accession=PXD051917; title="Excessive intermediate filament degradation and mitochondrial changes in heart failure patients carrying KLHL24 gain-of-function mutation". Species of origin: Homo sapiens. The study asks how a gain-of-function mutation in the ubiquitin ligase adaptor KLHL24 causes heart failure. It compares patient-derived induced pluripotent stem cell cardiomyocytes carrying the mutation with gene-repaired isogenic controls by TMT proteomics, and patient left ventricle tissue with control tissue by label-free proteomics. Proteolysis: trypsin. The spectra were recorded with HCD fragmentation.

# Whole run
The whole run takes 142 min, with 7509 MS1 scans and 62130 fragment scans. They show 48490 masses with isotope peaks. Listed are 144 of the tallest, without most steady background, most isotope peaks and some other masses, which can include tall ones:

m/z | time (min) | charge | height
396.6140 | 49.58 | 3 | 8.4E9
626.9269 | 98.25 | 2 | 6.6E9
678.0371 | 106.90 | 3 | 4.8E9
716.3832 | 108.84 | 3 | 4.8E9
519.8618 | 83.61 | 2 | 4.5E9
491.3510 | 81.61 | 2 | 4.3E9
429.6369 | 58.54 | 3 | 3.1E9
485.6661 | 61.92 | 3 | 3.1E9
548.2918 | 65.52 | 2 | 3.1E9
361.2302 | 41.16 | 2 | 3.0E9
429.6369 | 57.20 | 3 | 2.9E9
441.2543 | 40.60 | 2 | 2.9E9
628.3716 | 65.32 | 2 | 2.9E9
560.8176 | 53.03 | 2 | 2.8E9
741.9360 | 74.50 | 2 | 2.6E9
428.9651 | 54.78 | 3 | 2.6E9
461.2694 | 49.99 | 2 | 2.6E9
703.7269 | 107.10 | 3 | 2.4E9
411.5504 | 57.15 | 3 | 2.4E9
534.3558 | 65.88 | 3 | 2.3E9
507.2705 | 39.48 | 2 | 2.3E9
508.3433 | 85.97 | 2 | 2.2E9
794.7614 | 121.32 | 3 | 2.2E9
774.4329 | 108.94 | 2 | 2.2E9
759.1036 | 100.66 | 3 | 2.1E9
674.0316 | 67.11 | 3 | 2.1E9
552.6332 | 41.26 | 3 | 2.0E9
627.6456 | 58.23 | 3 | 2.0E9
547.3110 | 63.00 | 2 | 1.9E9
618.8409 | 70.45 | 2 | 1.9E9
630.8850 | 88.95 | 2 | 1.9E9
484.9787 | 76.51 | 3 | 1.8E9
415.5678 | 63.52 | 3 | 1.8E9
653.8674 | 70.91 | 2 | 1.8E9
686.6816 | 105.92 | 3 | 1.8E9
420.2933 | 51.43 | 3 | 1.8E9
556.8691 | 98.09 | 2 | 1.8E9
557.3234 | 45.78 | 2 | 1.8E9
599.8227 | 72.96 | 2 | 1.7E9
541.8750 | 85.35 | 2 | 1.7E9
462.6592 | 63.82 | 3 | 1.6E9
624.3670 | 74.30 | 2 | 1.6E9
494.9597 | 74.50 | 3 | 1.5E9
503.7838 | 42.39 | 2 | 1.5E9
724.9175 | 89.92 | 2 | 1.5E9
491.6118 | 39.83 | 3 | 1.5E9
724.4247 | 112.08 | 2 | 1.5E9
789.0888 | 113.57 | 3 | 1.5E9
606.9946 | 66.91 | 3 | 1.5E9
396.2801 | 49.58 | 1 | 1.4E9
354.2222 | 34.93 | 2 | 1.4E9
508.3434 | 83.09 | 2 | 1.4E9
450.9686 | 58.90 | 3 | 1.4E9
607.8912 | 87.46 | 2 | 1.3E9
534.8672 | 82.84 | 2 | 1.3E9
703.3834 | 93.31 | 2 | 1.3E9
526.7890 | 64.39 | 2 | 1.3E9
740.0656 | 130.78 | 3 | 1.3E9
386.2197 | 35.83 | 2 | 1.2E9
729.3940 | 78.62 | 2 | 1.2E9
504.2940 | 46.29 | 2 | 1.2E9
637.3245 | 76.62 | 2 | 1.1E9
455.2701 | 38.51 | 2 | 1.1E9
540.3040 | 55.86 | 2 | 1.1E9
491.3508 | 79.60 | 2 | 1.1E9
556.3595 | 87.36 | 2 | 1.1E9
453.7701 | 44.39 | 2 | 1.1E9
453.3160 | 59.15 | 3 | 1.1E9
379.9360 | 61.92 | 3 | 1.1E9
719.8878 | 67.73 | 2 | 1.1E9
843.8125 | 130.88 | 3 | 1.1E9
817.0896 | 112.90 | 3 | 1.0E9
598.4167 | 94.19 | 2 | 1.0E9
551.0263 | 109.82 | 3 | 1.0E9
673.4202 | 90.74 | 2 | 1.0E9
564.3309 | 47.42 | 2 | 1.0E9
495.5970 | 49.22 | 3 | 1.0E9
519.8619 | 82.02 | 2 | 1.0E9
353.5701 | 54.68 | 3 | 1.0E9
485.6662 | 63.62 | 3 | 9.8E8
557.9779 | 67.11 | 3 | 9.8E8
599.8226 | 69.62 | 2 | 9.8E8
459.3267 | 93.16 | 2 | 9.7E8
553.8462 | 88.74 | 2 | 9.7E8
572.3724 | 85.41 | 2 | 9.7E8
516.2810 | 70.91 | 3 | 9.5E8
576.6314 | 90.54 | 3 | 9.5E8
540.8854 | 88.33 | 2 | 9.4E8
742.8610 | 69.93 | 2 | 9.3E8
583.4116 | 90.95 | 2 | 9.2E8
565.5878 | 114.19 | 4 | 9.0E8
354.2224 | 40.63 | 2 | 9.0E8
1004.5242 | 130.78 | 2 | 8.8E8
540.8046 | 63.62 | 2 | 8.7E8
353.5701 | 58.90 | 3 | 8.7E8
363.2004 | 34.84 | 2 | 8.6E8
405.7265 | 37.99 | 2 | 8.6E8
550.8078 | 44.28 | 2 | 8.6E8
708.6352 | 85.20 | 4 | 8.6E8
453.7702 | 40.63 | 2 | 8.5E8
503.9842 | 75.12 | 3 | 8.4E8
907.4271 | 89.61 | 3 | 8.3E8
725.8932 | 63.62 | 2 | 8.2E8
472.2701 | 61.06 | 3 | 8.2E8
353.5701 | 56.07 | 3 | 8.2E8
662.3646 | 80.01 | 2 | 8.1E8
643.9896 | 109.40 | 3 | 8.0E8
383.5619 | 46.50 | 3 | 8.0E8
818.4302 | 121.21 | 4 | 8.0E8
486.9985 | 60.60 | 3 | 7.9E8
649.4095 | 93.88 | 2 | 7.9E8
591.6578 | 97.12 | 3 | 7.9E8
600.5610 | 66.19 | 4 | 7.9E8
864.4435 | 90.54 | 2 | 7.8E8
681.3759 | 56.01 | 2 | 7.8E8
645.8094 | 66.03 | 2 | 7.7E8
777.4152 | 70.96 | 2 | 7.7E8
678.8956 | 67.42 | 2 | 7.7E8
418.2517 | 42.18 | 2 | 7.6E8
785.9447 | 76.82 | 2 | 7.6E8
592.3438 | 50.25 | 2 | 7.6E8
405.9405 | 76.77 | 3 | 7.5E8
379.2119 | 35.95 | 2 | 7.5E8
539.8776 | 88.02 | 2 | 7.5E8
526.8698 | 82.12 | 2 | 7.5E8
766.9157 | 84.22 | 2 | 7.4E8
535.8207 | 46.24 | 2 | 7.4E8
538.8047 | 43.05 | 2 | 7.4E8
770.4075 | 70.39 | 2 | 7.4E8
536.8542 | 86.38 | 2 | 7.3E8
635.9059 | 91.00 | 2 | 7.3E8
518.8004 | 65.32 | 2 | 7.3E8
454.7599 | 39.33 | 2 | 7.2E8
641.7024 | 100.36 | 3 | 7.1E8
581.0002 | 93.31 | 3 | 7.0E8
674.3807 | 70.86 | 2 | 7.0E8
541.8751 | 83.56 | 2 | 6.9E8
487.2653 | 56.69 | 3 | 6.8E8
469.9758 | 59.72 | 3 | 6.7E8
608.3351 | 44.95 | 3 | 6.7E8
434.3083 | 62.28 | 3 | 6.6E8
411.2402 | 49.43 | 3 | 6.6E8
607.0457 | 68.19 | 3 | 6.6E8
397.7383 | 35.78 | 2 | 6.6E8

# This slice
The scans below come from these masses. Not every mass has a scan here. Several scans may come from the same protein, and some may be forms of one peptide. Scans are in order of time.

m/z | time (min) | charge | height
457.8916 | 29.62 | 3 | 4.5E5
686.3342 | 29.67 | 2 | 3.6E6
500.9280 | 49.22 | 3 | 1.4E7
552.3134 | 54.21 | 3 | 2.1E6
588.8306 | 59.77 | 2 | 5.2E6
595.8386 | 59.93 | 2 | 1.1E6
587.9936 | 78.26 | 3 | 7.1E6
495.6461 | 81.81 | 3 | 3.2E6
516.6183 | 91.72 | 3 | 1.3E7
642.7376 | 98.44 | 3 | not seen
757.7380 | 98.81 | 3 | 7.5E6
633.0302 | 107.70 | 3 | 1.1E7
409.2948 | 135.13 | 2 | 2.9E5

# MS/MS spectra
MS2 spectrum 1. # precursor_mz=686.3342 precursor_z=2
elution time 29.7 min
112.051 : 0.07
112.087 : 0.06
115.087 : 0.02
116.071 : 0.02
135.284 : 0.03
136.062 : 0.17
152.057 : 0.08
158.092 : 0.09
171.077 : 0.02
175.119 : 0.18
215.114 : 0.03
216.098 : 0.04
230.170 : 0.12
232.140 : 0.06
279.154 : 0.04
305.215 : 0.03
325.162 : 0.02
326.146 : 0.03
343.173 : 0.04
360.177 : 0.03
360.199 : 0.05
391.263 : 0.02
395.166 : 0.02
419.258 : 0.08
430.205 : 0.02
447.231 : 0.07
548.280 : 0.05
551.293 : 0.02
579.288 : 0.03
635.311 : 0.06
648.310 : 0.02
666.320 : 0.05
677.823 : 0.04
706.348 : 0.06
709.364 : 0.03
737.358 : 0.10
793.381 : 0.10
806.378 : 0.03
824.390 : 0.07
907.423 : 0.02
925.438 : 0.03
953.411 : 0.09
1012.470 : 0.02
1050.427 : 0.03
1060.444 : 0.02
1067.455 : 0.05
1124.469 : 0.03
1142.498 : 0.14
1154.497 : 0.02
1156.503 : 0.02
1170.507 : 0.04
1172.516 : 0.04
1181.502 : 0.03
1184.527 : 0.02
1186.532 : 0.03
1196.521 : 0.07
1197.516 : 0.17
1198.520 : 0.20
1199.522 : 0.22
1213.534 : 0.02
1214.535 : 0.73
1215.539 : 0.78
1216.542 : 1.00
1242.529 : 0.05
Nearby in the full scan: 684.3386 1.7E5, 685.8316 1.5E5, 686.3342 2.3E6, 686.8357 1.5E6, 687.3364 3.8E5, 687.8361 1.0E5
Proposed sequence: (+304.21)-NC(+57.02)SASTSQGR
Confidence: confident, 99%
From: ADP-ribosylation factor-like protein 6-interacting protein 4 (ARL6IP4, Q66PJ3)
Assigned peaks:
  175.12 y1
  232.14 y2
  360.20 y3
  447.23 y4
  548.28 y5
  635.31 y6
  706.35 y7
  793.38 y8
  953.41 y9
  419.26 b1
  579.29 b2
  666.32 b3
  737.36 b4
  824.39 b5
  925.44 b6
  1012.47 b7
  158.09 y1-NH3
  215.11 y2-NH3
  343.17 y3-NH3
  430.21 y4-NH3
  648.31 b3-H2O
  806.38 b5-H2O
  907.42 b6-H2O
  391.26 a1
  551.29 a2
  709.36 a4
  677.82 p-NH3(2+)
  112.09 immonium R-NH3
  305.22 whole tag

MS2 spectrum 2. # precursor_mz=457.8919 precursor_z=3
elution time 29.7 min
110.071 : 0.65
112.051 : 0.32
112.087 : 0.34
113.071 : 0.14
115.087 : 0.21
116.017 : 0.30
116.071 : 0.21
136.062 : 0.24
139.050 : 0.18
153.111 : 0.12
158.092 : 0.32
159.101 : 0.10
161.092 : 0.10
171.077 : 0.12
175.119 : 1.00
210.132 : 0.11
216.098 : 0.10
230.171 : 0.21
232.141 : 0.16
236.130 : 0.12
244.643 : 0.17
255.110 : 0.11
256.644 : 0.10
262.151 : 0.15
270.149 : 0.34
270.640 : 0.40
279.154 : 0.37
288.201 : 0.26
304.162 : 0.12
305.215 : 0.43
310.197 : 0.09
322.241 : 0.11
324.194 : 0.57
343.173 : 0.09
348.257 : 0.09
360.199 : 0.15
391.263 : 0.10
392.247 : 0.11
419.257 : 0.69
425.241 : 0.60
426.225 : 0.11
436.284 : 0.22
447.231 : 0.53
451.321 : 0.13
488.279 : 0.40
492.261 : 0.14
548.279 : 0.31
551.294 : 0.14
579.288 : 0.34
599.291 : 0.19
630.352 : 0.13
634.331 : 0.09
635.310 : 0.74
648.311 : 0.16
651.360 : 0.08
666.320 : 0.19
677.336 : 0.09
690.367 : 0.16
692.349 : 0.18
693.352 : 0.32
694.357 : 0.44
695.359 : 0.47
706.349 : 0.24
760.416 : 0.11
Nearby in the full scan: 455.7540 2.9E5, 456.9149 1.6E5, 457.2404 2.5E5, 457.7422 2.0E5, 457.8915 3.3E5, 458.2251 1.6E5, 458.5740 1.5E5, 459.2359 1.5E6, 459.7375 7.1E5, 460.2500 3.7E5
Same neutral mass as scan 1, in a different charge state and at about the same time. The peaks in common include that scan's b3, y1, y2, y3, y4, y5, y6 and y7.
Proposed sequence: (+304.21)-NC(+57.02)SASTSQGR
Confidence: confident, 99%
From: ADP-ribosylation factor-like protein 6-interacting protein 4 (ARL6IP4, Q66PJ3)
Assigned peaks:
  175.12 y1
  232.14 y2
  360.20 y3
  447.23 y4
  548.28 y5
  635.31 y6
  706.35 y7
  419.26 b1
  579.29 b2
  666.32 b3
  158.09 y1-NH3
  343.17 y3-NH3
  648.31 b3-H2O
  391.26 a1
  551.29 a2
  112.09 immonium R-NH3
  305.22 whole tag

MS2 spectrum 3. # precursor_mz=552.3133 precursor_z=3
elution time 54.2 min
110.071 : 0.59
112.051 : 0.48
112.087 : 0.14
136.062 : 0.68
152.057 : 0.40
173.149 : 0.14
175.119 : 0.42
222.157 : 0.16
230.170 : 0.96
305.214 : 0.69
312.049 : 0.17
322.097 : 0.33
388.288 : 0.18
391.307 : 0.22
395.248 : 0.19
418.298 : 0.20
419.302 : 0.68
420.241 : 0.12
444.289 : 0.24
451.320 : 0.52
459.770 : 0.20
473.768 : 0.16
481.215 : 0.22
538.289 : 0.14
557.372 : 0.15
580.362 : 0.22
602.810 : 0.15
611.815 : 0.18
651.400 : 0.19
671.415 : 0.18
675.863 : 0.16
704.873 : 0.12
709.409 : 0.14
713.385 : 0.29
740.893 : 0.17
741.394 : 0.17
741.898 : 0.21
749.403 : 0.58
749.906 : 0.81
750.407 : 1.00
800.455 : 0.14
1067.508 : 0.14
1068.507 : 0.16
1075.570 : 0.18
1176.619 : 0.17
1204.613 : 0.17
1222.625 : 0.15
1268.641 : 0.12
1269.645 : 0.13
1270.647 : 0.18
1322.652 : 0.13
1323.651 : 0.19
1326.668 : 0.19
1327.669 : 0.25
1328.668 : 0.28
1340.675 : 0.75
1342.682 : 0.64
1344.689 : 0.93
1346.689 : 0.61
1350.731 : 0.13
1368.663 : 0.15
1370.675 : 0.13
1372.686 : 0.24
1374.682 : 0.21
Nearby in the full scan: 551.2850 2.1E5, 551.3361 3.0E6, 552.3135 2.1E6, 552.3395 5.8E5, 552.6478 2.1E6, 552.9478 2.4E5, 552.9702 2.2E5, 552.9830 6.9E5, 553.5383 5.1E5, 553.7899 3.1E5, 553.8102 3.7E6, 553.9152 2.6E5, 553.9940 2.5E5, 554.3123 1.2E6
Proposed sequence: (+304.21)-RINEEEEK(+304.21)
Confidence: possible, 60%
Lower-ranked matches: (+304.21)-DIQREEEK(+304.21) - unlikely, 25%
Another sequence also explains some of the peaks.
From: Protein SREK1IP1 (SREK1IP1, Q8N9Q2), if the peptide is right
Assigned peaks, taking the likeliest candidate:
  451.32 y1
  580.36 y2
  709.41 y3
  473.77 b5(2+)
  1075.57 b6
  538.29 b6(2+)
  1204.61 b7
  602.81 b7(2+)
  557.37 b2-NH3
  671.42 b3-NH3
  800.46 b4-NH3
  1176.62 a7
  112.09 immonium R-NH3
  305.21 whole tag

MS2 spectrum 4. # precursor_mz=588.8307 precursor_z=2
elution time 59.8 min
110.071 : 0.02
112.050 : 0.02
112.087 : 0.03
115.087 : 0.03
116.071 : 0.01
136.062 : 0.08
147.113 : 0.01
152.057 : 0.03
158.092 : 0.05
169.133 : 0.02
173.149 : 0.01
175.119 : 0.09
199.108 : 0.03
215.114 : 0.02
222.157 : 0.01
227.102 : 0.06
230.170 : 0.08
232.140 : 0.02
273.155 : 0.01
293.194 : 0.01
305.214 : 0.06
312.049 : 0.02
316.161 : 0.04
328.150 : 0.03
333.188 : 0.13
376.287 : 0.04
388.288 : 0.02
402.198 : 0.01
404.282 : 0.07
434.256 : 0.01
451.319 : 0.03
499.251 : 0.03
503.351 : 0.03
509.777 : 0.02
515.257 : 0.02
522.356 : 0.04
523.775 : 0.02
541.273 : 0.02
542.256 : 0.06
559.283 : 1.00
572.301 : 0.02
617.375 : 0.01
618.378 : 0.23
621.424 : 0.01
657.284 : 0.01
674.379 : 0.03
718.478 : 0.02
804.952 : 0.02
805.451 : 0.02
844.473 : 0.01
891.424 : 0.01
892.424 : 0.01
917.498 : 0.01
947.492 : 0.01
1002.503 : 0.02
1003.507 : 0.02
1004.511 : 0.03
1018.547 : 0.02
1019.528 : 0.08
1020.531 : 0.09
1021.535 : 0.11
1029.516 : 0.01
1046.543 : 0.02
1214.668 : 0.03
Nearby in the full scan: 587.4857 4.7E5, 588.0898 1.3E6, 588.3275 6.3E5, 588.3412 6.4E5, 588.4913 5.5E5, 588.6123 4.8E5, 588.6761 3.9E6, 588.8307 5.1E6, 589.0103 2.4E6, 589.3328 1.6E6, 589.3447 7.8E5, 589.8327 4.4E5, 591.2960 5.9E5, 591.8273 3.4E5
Proposed sequence: (+304.21)-VVDPETGR
Confidence: confident, 99%
From: ADP-ribosylation factor-like protein 6-interacting protein 4 (ARL6IP4, Q66PJ3)
Assigned peaks:
  175.12 y1
  232.14 y2
  333.19 y3
  559.28 y5
  404.28 b1
  503.35 b2
  618.38 b3
  844.47 b5
  158.09 y1-NH3
  215.11 y2-NH3
  316.16 y3-NH3
  541.27 y5-H2O
  542.26 y5-NH3
  657.28 y6-NH3
  376.29 a1
  199.11 internal-PE-CO
  227.10 internal-PE
  328.15 internal-PET
  112.09 immonium R-NH3
  305.21 whole tag
Looks chimeric with: (+304.21)-ERTPEEPVAK(+304.21), 3+, precursor 588.68. Ions: y1 451.32, y2 522.36, y3 621.42, y4 718.48, b5 917.50, b6 1046.54

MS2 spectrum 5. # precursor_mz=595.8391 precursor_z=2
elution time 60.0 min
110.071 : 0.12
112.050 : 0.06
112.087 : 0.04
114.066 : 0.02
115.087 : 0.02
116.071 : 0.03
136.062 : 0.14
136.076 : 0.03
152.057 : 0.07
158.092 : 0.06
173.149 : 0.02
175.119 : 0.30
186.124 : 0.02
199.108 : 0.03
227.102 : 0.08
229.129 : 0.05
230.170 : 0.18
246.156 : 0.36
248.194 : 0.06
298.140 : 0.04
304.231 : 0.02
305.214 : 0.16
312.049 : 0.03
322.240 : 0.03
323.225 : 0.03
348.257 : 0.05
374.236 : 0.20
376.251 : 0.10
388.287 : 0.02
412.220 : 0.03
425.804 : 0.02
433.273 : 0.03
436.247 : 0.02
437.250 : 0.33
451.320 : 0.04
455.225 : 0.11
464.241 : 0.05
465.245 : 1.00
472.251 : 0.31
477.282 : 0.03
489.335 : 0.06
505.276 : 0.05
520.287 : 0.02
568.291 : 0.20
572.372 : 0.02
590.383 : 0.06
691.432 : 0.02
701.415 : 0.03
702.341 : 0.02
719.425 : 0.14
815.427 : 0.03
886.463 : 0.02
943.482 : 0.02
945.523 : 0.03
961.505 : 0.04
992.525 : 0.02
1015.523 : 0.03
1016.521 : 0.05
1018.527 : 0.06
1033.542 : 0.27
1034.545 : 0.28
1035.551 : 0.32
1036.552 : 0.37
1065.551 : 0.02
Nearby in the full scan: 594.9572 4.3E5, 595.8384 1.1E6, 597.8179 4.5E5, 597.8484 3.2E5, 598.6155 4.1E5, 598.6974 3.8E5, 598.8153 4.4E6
Proposed sequence: (+304.21)-ALTEPEAR
Confidence: confident, 99%
From: Serine/threonine-protein kinase PLK1 (PLK1, P53350)
Assigned peaks:
  175.12 y1
  246.16 y2
  472.25 y4
  702.34 y6
  815.43 y7
  376.25 b1
  489.34 b2
  590.38 b3
  719.43 b4
  945.52 b6
  158.09 y1-NH3
  229.13 y2-NH3
  455.23 y4-NH3
  572.37 b3-H2O
  701.42 b4-H2O
  348.26 a1
  691.43 a4
  298.14 internal-PEA
  112.09 immonium R-NH3
  305.21 whole tag

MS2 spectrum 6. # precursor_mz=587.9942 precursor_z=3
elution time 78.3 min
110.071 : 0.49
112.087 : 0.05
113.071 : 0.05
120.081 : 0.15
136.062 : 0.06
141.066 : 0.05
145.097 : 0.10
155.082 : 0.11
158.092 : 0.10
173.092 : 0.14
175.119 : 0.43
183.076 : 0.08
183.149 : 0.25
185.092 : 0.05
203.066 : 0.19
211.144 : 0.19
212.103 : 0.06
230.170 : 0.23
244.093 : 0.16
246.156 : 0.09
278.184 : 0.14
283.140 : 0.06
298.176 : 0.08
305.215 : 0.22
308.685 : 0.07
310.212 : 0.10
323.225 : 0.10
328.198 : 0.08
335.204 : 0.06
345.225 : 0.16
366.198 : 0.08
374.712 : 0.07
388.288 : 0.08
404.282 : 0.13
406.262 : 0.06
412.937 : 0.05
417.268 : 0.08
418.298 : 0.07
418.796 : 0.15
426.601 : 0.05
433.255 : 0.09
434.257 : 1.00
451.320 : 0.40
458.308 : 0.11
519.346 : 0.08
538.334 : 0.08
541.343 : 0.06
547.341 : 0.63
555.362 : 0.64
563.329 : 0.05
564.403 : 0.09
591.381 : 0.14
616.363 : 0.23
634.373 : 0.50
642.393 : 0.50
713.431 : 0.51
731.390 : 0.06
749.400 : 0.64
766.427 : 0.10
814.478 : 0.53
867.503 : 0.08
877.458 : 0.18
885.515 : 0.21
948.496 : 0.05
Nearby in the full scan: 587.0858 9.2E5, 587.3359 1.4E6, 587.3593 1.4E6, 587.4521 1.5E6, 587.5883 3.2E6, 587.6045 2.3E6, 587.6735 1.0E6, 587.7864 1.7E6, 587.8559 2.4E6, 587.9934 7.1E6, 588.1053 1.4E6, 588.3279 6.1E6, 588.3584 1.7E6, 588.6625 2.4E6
Proposed sequence: (+304.21)-ELSDQATASPIVAR
Confidence: confident, 99%
From: WD repeat-containing protein 44 (WDR44, Q5JSH3)
Assigned peaks:
  175.12 y1
  246.16 y2
  345.23 y3
  458.31 y4
  555.36 y5
  278.18 y5(2+)
  642.39 y6
  713.43 y7
  814.48 y8
  885.52 y9
  434.26 b1
  547.34 b2
  634.37 b3
  749.40 b4
  877.46 b5
  948.50 b6
  158.09 y1-NH3
  328.20 y3-NH3
  538.33 y5-NH3
  867.50 y9-H2O
  616.36 b3-H2O
  731.39 b4-H2O
  406.26 a1
  519.35 a2
  145.10 internal-AT-CO
  155.08 internal-AT-H2O
  173.09 internal-AT
  183.15 internal-PI-CO
  185.09 internal-SP
  203.07 internal-SD
  211.14 internal-PI
  244.09 internal-DQ
  298.18 internal-SPI
  310.21 internal-PIV
  112.09 immonium R-NH3
  305.22 whole tag

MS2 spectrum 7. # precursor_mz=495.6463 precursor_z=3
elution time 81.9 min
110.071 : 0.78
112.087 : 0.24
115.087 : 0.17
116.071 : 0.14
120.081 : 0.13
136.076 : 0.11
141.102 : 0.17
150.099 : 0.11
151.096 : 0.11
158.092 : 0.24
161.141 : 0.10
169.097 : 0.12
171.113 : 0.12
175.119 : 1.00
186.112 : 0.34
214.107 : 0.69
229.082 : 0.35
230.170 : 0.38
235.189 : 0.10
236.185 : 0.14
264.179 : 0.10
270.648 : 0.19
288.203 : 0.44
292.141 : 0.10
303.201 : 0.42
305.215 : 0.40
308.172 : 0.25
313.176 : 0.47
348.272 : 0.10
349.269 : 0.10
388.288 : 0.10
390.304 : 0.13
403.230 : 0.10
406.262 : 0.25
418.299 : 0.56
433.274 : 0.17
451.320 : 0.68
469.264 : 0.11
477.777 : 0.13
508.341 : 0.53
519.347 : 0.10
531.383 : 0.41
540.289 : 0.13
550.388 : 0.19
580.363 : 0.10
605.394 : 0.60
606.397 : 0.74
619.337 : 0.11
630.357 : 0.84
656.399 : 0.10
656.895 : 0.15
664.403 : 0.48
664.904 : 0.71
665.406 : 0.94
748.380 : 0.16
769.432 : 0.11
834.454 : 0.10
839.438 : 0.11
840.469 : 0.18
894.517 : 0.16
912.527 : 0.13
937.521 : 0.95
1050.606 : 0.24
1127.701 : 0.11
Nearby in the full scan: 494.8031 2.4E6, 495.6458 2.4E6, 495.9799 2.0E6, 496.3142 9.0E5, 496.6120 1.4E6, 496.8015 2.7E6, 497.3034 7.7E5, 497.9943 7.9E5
Proposed sequence: (+304.21)-LLPARPSLSAR
Confidence: probable, 90%
From: Calcium/calmodulin-dependent protein kinase kinase 1 (CAMKK1, Q8N5S9)
Assigned peaks:
  175.12 y1
  630.36 y6
  477.78 y9(2+)
  418.30 b1
  531.38 b2
  158.09 y1-NH3
  769.43 y7-NH3
  840.47 y8-NH3
  937.52 y9-NH3
  469.26 y9-NH3(2+)
  1050.61 y10-NH3
  390.30 a1
  112.09 immonium R-NH3
  305.22 whole tag
Looks chimeric with: (+304.21)-TLEGELHDLR, 3+, precursor 496.28. Ions: y2 288.20, y3 403.23, b2 519.35, y4 540.29, b5 834.45, y7 839.44

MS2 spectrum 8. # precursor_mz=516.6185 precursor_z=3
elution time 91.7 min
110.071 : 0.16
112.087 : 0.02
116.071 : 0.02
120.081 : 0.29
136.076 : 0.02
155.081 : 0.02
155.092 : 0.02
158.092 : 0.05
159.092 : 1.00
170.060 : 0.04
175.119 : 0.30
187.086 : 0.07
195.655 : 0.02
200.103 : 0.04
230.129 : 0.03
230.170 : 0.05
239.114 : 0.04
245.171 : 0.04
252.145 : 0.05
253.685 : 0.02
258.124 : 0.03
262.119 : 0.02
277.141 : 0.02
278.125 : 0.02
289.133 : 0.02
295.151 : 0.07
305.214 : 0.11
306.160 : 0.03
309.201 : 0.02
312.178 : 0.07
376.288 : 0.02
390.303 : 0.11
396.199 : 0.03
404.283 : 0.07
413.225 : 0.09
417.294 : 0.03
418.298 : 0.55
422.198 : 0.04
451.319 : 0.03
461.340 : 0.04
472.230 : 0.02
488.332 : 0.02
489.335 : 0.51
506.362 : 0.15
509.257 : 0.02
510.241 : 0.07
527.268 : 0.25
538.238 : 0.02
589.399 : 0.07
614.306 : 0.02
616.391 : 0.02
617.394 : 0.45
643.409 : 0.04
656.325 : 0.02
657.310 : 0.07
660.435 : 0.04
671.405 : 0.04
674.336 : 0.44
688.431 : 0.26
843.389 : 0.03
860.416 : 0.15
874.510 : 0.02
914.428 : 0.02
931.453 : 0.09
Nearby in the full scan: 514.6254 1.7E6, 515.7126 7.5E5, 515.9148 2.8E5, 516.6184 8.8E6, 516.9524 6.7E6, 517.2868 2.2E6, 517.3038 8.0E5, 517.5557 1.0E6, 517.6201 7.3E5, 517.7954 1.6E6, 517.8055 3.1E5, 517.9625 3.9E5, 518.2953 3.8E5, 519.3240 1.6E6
Proposed sequence: (+304.21)-LAQAWFNTHR
Confidence: confident, 99%
From: PAT complex subunit CCDC47 (CCDC47, Q96A33)
Assigned peaks:
  175.12 y1
  312.18 y2
  413.23 y3
  527.27 y4
  674.34 y5
  860.42 y6
  931.45 y7
  418.30 b1
  489.34 b2
  617.39 b3
  688.43 b4
  874.51 b5
  158.09 y1-NH3
  295.15 y2-NH3
  396.20 y3-NH3
  509.26 y4-H2O
  510.24 y4-NH3
  656.33 y5-H2O
  657.31 y5-NH3
  843.39 y6-NH3
  422.20 y6-NH3(2+)
  914.43 y7-NH3
  671.41 b4-NH3
  390.30 a1
  461.34 a2
  589.40 a3
  660.44 a4
  200.10 internal-AQ
  230.13 internal-AW-CO
  239.11 internal-TH
  258.12 internal-AW
  262.12 internal-FN
  110.07 immonium H
  112.09 immonium R-NH3
  120.08 immonium F
  159.09 immonium W
  305.21 whole tag

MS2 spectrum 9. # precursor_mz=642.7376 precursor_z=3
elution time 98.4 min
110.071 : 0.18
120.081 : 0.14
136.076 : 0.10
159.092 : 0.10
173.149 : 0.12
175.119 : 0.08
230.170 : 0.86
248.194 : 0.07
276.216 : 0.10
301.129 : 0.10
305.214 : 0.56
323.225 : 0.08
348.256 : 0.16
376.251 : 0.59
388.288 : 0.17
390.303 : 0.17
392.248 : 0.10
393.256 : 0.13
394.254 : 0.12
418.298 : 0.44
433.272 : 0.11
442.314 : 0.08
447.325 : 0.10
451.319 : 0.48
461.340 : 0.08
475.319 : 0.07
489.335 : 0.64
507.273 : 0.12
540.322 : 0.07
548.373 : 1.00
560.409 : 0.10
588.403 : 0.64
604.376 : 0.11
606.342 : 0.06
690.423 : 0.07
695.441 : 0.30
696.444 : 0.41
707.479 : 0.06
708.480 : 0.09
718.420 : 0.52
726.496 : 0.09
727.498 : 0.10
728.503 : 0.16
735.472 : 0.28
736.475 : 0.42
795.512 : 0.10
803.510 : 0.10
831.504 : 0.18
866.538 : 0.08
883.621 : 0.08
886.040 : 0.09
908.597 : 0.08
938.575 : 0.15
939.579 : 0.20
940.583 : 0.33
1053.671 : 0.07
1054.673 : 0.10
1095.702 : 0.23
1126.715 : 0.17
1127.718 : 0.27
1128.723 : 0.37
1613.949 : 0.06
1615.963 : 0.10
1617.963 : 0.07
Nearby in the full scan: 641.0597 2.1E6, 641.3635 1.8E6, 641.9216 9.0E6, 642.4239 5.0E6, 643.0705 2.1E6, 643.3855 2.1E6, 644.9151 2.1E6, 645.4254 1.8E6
Proposed sequence: (+304.21)-LWNIPDK(+304.21)K(+304.21)
Confidence: confident, 99%
From: WD repeat-containing protein 44 (WDR44, Q5JSH3)
Assigned peaks:
  451.32 y1
  883.62 y2
  442.31 y2(2+)
  1095.70 y4
  418.30 b1
  604.38 b2
  718.42 b3
  831.50 b4
  390.30 a1
  690.42 a3
  803.51 a4
  159.09 immonium W
  305.21 whole tag

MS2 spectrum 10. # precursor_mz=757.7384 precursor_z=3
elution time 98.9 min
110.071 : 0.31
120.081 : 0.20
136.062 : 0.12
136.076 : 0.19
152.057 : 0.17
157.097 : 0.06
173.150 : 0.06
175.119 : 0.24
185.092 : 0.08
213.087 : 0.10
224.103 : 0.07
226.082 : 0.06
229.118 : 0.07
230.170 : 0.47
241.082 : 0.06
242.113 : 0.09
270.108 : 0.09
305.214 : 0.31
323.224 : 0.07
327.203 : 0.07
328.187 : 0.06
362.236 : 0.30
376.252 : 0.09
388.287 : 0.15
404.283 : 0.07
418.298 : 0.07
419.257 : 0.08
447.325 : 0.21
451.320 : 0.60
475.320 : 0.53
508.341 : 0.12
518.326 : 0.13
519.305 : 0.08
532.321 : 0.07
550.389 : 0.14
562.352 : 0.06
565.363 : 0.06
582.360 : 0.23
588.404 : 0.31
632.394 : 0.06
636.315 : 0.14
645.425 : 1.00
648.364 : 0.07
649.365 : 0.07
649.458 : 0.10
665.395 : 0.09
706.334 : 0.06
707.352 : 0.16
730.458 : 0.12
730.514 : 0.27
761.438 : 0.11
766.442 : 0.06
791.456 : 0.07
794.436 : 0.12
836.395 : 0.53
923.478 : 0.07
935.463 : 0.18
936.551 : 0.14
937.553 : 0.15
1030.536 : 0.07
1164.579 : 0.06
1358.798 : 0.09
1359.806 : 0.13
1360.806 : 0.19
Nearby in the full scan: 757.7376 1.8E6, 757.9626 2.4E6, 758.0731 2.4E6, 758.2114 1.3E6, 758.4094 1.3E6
Proposed sequence: (+304.21)-SEDAEVLDATPSGIMK(+304.21)
Confidence: confident, 99%
From: WD repeat-containing protein 44 (WDR44, Q5JSH3)
Assigned peaks:
  451.32 y1
  582.36 y2
  936.55 y6
  519.31 y7(2+)
  636.32 b3
  707.35 b4
  836.40 b5
  935.46 b6
  1030.54 b7-H2O
  224.10 internal-PSG-H2O
  242.11 internal-PSG
  328.19 internal-VLD
  305.21 whole tag
  937.55 y6 M+1

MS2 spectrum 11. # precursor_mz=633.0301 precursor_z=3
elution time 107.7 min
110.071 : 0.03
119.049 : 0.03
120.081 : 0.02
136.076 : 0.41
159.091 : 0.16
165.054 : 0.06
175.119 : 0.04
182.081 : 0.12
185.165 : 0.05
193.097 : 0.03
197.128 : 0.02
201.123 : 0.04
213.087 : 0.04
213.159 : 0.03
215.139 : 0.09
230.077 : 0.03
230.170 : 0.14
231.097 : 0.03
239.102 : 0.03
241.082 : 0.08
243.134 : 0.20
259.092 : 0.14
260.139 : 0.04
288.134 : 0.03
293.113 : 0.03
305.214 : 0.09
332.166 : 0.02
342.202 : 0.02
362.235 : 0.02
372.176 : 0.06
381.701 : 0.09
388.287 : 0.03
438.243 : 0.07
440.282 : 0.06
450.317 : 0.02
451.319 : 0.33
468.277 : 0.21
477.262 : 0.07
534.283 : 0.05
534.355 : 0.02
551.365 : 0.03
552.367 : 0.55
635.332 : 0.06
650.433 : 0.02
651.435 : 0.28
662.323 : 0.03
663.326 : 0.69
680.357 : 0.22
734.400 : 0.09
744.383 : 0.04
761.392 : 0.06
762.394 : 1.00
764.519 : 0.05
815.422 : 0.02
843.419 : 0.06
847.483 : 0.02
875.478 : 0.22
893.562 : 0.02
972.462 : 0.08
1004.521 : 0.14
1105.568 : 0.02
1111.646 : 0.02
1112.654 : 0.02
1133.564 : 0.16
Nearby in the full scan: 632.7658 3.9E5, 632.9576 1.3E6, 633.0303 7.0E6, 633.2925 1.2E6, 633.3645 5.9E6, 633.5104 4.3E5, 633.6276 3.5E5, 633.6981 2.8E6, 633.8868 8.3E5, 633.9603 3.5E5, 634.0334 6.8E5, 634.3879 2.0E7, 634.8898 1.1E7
Proposed sequence: (+304.21)-GDGEVLEEIVTK(+304.21)
Confidence: confident, 99%
From: ADP-ribosylation factor-like protein 6-interacting protein 4 (ARL6IP4, Q66PJ3)
Assigned peaks:
  451.32 y1
  552.37 y2
  651.44 y3
  764.52 y4
  893.56 y5
  362.24 b1
  477.26 b2
  534.28 b3
  663.33 b4
  762.39 b5
  875.48 b6
  1004.52 b7
  1133.56 b8
  534.36 y2-H2O
  744.38 b5-H2O
  635.33 a4
  734.40 a5
  847.48 a6
  1105.57 a8
  185.17 internal-VL-CO
  201.12 internal-VT
  213.16 internal-VL
  215.14 internal-LE-CO
  231.10 internal-EE-CO
  241.08 internal-EE-H2O
  243.13 internal-LE
  259.09 internal-EE
  342.20 internal-EVL
  372.18 internal-LEE
  305.21 whole tag

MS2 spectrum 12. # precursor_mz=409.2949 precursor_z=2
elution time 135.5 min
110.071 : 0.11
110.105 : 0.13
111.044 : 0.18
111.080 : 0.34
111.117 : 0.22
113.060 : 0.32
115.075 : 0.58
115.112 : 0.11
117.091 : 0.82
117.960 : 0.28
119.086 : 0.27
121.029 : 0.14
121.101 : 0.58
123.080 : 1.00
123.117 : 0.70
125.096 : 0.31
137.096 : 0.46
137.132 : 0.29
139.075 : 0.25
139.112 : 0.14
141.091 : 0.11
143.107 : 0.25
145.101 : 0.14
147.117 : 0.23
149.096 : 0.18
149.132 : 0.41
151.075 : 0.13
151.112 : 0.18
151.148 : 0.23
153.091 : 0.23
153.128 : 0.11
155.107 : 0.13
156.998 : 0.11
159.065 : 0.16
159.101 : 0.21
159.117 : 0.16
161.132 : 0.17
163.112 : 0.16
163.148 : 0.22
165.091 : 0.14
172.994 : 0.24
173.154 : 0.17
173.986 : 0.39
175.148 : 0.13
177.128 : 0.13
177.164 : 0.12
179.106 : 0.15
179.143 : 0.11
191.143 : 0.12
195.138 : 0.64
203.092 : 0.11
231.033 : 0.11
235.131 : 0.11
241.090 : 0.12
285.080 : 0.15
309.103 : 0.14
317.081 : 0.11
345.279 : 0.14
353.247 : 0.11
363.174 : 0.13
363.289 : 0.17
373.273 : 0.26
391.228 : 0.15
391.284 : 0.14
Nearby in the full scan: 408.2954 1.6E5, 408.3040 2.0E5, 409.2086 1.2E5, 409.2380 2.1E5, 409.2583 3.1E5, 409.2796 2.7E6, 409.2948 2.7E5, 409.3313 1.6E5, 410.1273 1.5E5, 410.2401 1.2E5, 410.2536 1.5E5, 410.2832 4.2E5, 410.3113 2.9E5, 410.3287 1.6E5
Proposed sequence: no reliable match

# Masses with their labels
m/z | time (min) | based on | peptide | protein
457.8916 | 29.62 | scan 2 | (+304.21)-NC(+57.02)SASTSQGR | ARL6IP4
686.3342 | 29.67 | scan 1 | (+304.21)-NC(+57.02)SASTSQGR | ARL6IP4
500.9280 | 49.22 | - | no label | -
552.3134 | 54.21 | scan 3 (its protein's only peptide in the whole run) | (+304.21)-RINEEEEK(+304.21) (uncertain) | SREK1IP1, if the peptide is right (rests on one peptide)
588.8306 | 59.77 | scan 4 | (+304.21)-VVDPETGR | ARL6IP4
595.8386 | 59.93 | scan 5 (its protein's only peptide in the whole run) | (+304.21)-ALTEPEAR | PLK1 (rests on one peptide)
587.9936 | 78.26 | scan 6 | (+304.21)-ELSDQATASPIVAR | WDR44
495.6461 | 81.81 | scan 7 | (+304.21)-LLPARPSLSAR | CAMKK1
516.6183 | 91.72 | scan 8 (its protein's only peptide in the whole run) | (+304.21)-LAQAWFNTHR | CCDC47 (rests on one peptide)
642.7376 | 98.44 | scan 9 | (+304.21)-LWNIPDK(+304.21)K(+304.21) | WDR44
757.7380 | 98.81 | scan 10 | (+304.21)-SEDAEVLDATPSGIMK(+304.21) | WDR44
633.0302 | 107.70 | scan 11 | (+304.21)-GDGEVLEEIVTK(+304.21) | ARL6IP4
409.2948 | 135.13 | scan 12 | no label | -

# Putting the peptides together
- Scans 1, 2, 4 and 11: 3 peptides of ADP-ribosylation factor-like protein 6-interacting protein 4 (ARL6IP4, Q66PJ3). These scans cover residues 35-44, 187-194 and 200-211 of its 237 residues.
- Scans 6, 9 and 10: 3 peptides of WD repeat-containing protein 44 (WDR44, Q5JSH3). These scans cover residues 88-101, 674-681 and 871-886 of its 913 residues.